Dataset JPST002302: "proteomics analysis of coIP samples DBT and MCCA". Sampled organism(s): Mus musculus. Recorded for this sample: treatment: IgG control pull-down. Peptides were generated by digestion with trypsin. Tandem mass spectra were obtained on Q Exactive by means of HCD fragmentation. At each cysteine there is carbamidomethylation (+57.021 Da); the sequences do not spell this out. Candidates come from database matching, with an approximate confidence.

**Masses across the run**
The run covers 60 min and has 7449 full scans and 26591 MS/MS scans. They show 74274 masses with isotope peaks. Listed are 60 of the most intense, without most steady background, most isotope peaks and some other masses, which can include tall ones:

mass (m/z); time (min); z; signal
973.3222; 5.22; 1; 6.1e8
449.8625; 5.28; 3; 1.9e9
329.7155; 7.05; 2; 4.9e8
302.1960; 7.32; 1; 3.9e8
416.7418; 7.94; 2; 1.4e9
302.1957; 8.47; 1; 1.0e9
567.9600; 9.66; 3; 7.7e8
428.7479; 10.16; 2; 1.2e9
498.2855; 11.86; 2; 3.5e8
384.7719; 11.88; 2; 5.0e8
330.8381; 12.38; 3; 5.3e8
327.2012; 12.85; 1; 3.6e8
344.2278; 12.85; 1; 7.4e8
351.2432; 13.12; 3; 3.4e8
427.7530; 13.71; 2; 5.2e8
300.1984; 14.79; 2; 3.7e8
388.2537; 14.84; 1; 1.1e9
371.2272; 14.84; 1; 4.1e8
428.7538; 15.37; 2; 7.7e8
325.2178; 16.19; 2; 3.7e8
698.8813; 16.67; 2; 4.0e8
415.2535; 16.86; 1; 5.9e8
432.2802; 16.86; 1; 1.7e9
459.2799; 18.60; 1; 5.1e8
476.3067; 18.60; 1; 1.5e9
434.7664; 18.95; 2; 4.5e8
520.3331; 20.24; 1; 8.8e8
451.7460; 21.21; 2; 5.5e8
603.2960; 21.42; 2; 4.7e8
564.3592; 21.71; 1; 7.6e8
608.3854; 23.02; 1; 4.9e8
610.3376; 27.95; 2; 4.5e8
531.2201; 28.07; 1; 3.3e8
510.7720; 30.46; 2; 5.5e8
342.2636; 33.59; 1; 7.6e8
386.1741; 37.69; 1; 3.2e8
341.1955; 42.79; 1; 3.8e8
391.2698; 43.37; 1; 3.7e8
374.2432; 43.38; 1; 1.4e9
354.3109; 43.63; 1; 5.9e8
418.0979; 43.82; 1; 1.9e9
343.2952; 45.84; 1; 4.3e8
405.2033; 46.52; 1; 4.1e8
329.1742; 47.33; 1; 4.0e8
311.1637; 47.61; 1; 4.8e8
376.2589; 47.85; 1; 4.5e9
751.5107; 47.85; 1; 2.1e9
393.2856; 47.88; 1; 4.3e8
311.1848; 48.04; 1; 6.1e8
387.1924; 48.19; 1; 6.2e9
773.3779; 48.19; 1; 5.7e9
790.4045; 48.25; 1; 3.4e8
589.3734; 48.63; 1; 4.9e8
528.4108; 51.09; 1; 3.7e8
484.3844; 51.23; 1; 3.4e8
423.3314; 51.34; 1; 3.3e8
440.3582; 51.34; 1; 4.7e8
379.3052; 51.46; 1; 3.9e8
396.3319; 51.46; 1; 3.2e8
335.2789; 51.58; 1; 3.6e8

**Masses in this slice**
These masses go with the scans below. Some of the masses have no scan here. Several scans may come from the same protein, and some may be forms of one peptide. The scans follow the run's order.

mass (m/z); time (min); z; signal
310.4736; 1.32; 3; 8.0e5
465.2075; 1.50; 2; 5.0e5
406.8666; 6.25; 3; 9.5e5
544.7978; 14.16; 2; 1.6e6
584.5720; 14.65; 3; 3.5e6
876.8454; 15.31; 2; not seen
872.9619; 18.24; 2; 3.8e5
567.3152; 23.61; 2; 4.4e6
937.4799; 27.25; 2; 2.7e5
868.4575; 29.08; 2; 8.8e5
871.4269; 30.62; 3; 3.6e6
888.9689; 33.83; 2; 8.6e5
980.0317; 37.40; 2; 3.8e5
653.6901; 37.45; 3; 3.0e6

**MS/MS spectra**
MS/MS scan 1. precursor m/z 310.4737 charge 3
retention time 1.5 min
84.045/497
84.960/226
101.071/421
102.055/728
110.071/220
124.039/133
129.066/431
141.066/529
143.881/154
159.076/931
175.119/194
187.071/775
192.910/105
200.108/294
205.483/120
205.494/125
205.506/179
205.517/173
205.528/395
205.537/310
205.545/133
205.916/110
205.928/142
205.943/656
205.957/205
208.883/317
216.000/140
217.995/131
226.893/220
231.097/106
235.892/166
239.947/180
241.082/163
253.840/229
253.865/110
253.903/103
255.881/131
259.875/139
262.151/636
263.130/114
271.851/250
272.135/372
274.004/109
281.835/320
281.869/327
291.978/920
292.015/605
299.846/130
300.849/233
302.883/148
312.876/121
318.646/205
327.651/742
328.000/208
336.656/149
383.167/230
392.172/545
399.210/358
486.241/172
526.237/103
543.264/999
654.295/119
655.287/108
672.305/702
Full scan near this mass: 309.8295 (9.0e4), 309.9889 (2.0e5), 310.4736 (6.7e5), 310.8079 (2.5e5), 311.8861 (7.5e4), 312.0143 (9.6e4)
Marked peaks:
84.045	E-H2O immonium
101.071	a2+
102.055	E immonium
110.071	H immonium
129.066	b2+
175.119	y1+
200.108	y3++
262.151	y2+
263.130	y5-H2O++
272.135	y5++
327.651	y6-H2O++
336.656	y6++
392.172	y7-H2O++
399.210	y3+
486.241	y4+
526.237	y5-NH3+
543.264	y5+
654.295	y6-H2O+
672.305	y6+
Proposed peptide: AGEEGSHSR
Probability: 0.99
From: NAD-dependent protein deacetylase sirtuin-7 (Sirt7, Q8BKJ9)

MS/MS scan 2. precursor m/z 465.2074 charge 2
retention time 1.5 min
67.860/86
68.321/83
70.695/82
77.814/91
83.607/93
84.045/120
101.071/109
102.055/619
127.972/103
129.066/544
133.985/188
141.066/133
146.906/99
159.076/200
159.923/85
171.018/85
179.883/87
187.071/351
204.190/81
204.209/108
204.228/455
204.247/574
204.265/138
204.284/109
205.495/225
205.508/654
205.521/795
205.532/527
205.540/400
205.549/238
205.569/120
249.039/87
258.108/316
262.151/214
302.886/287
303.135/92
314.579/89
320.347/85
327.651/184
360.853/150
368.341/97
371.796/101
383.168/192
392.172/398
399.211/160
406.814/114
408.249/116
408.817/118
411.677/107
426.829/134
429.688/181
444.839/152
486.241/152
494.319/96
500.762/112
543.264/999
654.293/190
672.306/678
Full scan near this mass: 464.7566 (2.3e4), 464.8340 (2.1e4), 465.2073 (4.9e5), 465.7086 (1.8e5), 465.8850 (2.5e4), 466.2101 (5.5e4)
The same neutral mass as scan 1, in a different charge state and at about the same time. The peaks in common include scan 1's b2+, y2+, y3+, y4+, y5+ and y6+.
Marked peaks:
84.045	E-H2O immonium
101.071	a2+
102.055	E immonium
129.066	b2+
258.108	b3+
262.151	y2+
327.651	y6-H2O++
392.172	y7-H2O++
399.211	y3+
429.688	y8++
486.241	y4+
543.264	y5+
654.293	y6-H2O+
672.306	y6+
Proposed peptide: AGEEGSHSR
Probability: 0.99
From: NAD-dependent protein deacetylase sirtuin-7 (Sirt7, Q8BKJ9)

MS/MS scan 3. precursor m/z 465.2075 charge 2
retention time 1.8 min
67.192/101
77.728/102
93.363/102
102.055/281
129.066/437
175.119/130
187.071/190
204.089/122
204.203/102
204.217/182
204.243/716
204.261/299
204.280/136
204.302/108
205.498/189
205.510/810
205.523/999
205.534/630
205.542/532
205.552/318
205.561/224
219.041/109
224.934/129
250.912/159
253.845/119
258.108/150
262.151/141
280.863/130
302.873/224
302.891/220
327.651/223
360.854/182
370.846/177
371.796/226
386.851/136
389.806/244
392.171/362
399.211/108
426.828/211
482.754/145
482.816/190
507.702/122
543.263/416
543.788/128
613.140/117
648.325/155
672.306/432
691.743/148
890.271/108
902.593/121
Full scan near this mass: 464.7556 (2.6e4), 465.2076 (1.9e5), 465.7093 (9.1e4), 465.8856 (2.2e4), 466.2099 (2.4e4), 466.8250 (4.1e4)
The same precursor as scan 2 and at about the same time. Recurring here: that scan's b2+, b3+, y2+, y3+, y5+ and y6+.
Marked peaks:
102.055	E immonium
129.066	b2+
175.119	y1+
258.108	b3+
262.151	y2+
327.651	y6-H2O++
392.171	y7-H2O++
399.211	y3+
543.263	y5+
672.306	y6+
Proposed peptide: AGEEGSHSR
Probability: 0.99
From: NAD-dependent protein deacetylase sirtuin-7 (Sirt7, Q8BKJ9)

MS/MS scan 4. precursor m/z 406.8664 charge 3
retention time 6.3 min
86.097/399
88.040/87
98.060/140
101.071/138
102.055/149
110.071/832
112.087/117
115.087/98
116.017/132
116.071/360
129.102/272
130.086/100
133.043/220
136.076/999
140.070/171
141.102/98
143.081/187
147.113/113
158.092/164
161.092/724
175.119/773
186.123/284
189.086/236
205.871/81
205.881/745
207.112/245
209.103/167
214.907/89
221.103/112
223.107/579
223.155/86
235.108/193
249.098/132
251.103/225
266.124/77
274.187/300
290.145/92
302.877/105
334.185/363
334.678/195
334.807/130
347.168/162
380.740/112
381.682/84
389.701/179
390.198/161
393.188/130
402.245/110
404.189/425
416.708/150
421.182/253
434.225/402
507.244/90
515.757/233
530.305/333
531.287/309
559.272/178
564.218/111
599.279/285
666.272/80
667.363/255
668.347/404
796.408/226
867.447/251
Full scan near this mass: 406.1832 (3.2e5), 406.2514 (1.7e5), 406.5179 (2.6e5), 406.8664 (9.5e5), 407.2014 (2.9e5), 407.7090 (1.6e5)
Marked peaks:
101.071	Q immonium
110.071	H immonium
112.087	R-NH3 immonium
136.076	Y immonium
158.092	y1-NH3+
161.092	a2+
175.119	y1+
189.086	b2+
207.112	YA-CO internal
223.107	SY-CO internal
235.108	YA internal
251.103	SY internal
266.124	QH internal
274.187	y2+
334.678	y5++
402.245	y3+
434.225	y7++
507.244	y8-NH3++
515.757	y8++
531.287	y4+
559.272	y9++
668.347	y5+
796.408	y6+
867.447	y7+
Proposed peptide: TSYAQHQ[Deamidated]QVR
Probability: 0.50
Runners-up: TSYAQ[Deamidated]HQQVR, probability 0.45
From: Small ribosomal subunit protein eS1 (Rps3a, P97351)

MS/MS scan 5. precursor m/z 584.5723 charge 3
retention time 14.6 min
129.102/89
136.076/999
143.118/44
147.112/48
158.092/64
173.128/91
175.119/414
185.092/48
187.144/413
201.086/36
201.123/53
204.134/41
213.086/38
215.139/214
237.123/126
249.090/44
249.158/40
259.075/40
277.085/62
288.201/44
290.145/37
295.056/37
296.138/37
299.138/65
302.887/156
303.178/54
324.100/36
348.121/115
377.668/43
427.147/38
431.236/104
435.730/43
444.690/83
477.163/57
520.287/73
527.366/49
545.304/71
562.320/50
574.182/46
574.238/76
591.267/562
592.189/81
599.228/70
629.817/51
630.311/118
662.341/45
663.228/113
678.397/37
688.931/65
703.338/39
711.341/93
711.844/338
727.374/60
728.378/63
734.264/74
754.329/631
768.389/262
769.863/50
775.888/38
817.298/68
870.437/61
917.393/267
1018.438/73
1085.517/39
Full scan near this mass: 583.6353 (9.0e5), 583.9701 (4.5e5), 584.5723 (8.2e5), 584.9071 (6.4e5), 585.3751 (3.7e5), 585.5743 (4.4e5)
Marked peaks:
136.076	Y immonium
158.092	y1-NH3+
175.119	y1+
201.086	EA internal
213.086	b2-CH4SO+
249.090	a2+
259.075	b2-H2O+
277.085	b2+
296.138	y4++
303.178	y2+
324.100	YC internal
348.121	b3+
377.668	y5++
431.236	y3+
477.163	b4+
574.182	b5-H2O+
574.238	y4-NH3+
591.267	y4+
592.189	b5+
599.228	b6-CH4SO+
663.228	b6+
734.264	b7+
754.329	y5+
817.298	b8-H2O+
917.393	y6+
1018.438	y7+
Proposed peptide: M[Oxidation]EAEDAATYYCQQR
Probability: 0.99
From: Anti-VIPase light chain variable region (Q8K1F2)

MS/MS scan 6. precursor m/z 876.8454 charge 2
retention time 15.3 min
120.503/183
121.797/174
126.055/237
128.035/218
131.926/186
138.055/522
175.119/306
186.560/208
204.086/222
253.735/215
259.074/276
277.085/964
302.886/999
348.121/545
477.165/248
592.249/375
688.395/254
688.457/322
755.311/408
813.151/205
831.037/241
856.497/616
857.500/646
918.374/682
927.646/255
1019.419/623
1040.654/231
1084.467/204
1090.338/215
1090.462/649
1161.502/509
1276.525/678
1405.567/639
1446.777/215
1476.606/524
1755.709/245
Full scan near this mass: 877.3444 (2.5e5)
Compared with scan 5, the neutral mass is about 0.98 Da heavier. Shared peaks include that scan's b2+, b3+, b4+ and y1+. Shifted by that mass: scan 5's y4+ to 592.249, y5+ to 755.311, y6+ to 918.374, y7+ to 1019.419.
Marked peaks:
175.119	y1+
259.074	b2-H2O+
277.085	b2+
348.121	b3+
477.165	b4+
592.249	y4+
755.311	y5+
918.374	y6+
1019.419	y7+
1090.462	y8+
1161.502	y9+
1276.525	y10+
1405.567	y11+
1476.606	y12+
Proposed peptide: M[Oxidation]EAEDAATYYCQQ[Deamidated]R
Probability: 0.50
Runners-up: M[Oxidation]EAEDAATYYCQ[Deamidated]QR, probability 0.45
From: Anti-VIPase light chain variable region (Q8K1F2)

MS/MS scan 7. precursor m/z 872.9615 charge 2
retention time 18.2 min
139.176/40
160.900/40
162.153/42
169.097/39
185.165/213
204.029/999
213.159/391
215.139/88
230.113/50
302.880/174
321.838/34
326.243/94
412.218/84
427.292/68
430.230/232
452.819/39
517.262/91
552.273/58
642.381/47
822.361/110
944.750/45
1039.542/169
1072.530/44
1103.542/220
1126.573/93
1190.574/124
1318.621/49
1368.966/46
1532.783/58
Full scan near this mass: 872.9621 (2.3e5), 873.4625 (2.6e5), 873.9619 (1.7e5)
Marked peaks:
169.097	PA internal
185.165	a2+
213.159	b2+
215.139	LT internal
230.113	TQ internal
326.243	b3+
412.218	y4-H2O+
427.292	b4+
430.230	y4+
517.262	y5+
552.273	y11++
642.381	b6+
822.361	y8+
1039.542	y11-CH4SO+
1103.542	y11+
1126.573	y12-CH4SO+
1190.574	y12+
1318.621	y13+
Proposed peptide: IVLTQSPAIM[Oxidation]SASPGEK
Probability: 0.70
Runners-up: IVLTQSPALM[Oxidation]SASPGEK, probability 0.25
From: Anti-VIPase light chain variable region (Q8K1F2)

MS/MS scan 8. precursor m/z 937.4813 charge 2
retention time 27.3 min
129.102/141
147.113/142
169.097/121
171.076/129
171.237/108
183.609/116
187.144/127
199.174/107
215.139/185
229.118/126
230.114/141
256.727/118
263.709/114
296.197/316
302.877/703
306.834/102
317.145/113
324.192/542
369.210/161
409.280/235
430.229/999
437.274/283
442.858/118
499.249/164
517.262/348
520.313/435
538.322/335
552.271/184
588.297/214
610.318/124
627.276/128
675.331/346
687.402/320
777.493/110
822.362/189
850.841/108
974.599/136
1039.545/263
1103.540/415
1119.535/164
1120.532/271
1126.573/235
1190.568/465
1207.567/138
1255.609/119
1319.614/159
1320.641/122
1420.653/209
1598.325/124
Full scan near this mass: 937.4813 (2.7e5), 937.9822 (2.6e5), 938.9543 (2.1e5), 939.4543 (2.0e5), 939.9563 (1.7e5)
Marked peaks:
129.102	y1-H2O+
147.113	y1+
169.097	PA internal
215.139	a2+
230.114	TQ internal
317.145	TQS internal
324.192	b3-H2O+
369.210	SPAL internal
430.229	y4+
437.274	b4-H2O+
499.249	y5-H2O+
517.262	y5+
538.322	b5-H2O+
552.271	y11++
588.297	y6+
822.362	y8+
1103.540	y11+
1190.568	y12+
Proposed peptide: EIVLTQSPALM[Dioxidation]AASPGEK
Probability: 0.40
From: Immunoglobulin kappa variable 4-53 (Igkv4-53, A0A0G2JFC6), if the peptide is right

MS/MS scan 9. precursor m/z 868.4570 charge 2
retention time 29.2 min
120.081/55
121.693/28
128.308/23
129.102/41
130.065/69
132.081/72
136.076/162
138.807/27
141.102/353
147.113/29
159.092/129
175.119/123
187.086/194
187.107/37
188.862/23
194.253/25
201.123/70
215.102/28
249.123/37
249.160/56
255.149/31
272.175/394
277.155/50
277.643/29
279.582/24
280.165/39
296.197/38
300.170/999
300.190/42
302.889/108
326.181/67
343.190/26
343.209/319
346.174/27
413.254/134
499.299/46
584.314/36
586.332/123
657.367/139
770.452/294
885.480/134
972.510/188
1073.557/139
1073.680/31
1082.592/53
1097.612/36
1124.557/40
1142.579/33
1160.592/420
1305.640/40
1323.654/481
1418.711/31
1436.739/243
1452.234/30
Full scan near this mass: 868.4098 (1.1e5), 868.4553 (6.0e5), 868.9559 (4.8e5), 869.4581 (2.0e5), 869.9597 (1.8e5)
Marked peaks:
136.076	Y immonium
159.092	W immonium
175.119	y1+
249.160	IY-CO internal
272.175	a2+
277.155	IY internal
300.170	b2+
326.181	y3-NH3+
343.209	y3+
413.254	b3+
499.299	y5+
586.332	y6+
657.367	y7+
770.452	y8+
885.480	y9+
972.510	y10+
1073.557	y11+
1142.579	y12-H2O+
1160.592	y12+
1305.640	y13-H2O+
1323.654	y13+
1436.739	y14+
Proposed peptide: LWIYSTSN[Deamidated]LASGVPAR
Probability: 0.99
From: Anti-VIPase light chain variable region (Q8K1F2)

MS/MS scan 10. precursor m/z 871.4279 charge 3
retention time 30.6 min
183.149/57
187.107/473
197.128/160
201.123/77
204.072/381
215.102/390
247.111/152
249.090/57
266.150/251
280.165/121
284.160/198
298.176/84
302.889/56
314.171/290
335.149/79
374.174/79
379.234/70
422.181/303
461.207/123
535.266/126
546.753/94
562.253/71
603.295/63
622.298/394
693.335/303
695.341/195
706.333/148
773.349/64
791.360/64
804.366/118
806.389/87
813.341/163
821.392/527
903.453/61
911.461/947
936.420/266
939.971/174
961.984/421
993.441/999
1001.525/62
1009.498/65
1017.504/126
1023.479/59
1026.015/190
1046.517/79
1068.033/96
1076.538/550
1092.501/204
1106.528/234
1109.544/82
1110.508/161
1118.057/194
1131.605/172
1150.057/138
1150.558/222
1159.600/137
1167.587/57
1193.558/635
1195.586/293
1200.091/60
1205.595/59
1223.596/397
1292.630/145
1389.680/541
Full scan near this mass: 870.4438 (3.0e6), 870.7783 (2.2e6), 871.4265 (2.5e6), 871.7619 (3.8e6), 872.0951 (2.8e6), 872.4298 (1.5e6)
Marked peaks: no ion series assigned
Proposed peptide: unidentified

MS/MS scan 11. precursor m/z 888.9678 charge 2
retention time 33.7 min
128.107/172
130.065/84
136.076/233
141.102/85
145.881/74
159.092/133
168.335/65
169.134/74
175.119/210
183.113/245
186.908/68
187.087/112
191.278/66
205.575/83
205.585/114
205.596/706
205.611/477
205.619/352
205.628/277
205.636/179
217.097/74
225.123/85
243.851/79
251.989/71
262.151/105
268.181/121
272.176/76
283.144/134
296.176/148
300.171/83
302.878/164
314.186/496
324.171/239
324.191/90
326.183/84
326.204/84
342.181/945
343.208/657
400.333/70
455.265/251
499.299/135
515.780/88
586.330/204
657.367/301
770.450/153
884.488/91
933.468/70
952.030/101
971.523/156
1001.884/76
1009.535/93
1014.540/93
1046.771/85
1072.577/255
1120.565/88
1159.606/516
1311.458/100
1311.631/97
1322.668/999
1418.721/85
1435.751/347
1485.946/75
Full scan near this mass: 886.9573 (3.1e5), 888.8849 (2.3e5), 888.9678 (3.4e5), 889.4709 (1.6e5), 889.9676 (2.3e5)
Compared with scan 9, the neutral mass is about 41.02 Da heavier. The peaks in common include scan 9's y1+, y3+, y5+, y6+, y7+ and y8+.
Marked peaks:
128.107	a1+
136.076	Y immonium
159.092	W immonium
175.119	y1+
272.176	WI-CO internal
300.171	WI internal
314.186	a2+
324.171	b2-H2O+
326.183	y3-NH3+
342.181	b2+
343.208	y3+
455.265	b3+
499.299	y5+
586.330	y6+
657.367	y7+
770.450	y8+
884.488	y9+
971.523	y10+
1072.577	y11+
1120.565	b9+
1159.606	y12+
1322.668	y13+
1418.721	y14-NH3+
1435.751	y14+
Proposed peptide: [Acetyl]-LWIYSTSNLASGVPAR
Probability: 0.75
From: Anti-VIPase light chain variable region (Q8K1F2), if the peptide is right

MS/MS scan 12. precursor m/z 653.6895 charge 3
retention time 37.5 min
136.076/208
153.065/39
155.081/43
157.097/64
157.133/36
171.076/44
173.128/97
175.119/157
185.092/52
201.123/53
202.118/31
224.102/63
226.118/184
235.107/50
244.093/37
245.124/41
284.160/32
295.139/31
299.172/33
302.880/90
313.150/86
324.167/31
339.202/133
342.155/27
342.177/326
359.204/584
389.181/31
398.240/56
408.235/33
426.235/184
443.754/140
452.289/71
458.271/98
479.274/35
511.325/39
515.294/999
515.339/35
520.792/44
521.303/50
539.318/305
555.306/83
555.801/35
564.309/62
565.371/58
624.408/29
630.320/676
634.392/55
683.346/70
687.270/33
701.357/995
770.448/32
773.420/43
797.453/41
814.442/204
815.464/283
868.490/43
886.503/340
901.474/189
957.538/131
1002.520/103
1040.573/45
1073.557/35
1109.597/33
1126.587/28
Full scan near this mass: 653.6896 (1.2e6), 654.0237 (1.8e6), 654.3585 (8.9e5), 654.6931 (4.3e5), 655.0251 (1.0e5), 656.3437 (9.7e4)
Marked peaks:
136.076	Y immonium
157.097	a2+
173.128	SL-CO internal
175.119	y1+
185.092	b2+
201.123	SL internal
226.118	PQ internal
235.107	YA internal
244.093	ADG internal
245.124	y2-NH3+
284.160	VPS internal
295.139	b3-H2O+
313.150	b3+
339.202	PQL internal
342.177	y3-NH3+
359.204	y3+
398.240	a4+
426.235	b4+
452.289	PQLL internal
458.271	y4+
511.325	a5+
515.294	y5+
521.303	b5-H2O+
539.318	b5+
565.371	PQLLI internal
630.320	y6+
634.392	b6-H2O+
683.346	y7-H2O+
701.357	y7+
797.453	b7-H2O+
814.442	y8+
815.464	b7+
868.490	b8-H2O+
886.503	b8+
901.474	y9+
957.538	b9+
1002.520	y10+
1040.573	b10-H2O+
1073.557	y11+
1126.587	y12-H2O+
Proposed peptide: SPQLLIYAATSLADGVPSR
Probability: 0.99
From: a variant or close relative of Igk protein (Igk, I6L978)

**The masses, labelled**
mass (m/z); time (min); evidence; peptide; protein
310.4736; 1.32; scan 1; AGEEGSHSR; Sirt7
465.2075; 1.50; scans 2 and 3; AGEEGSHSR; Sirt7
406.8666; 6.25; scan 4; TSYAQHQ[Deamidated]QVR (site uncertain); Rps3a
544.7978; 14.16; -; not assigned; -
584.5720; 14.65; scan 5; M[Oxidation]EAEDAATYYCQQR; Anti-VIPase light chain variable region (Q8K1F2)
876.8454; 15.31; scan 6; M[Oxidation]EAEDAATYYCQQ[Deamidated]R (site uncertain); Anti-VIPase light chain variable region (Q8K1F2)
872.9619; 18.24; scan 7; IVLTQSPAIM[Oxidation]SASPGEK (I or L uncertain); Anti-VIPase light chain variable region (Q8K1F2)
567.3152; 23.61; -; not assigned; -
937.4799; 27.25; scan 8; EIVLTQSPALM[Dioxidation]AASPGEK (only a guess); Igkv4-53, if the peptide is right
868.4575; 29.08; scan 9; LWIYSTSN[Deamidated]LASGVPAR; Anti-VIPase light chain variable region (Q8K1F2)
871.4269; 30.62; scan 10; not assigned; -
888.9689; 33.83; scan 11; [Acetyl]-LWIYSTSNLASGVPAR (uncertain); Anti-VIPase light chain variable region (Q8K1F2), if the peptide is right
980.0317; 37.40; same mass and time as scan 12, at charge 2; SPQLLIYAATSLADGVPSR; a variant or close relative of Igk
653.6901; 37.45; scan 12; SPQLLIYAATSLADGVPSR; a variant or close relative of Igk

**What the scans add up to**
- Scans 5, 6, 7 and 9: 3 peptides of Anti-VIPase light chain variable region (Q8K1F2). These scans cover residues 2-18, 45-60 and 77-90 of its 112 residues. Scan 11 may belong here too.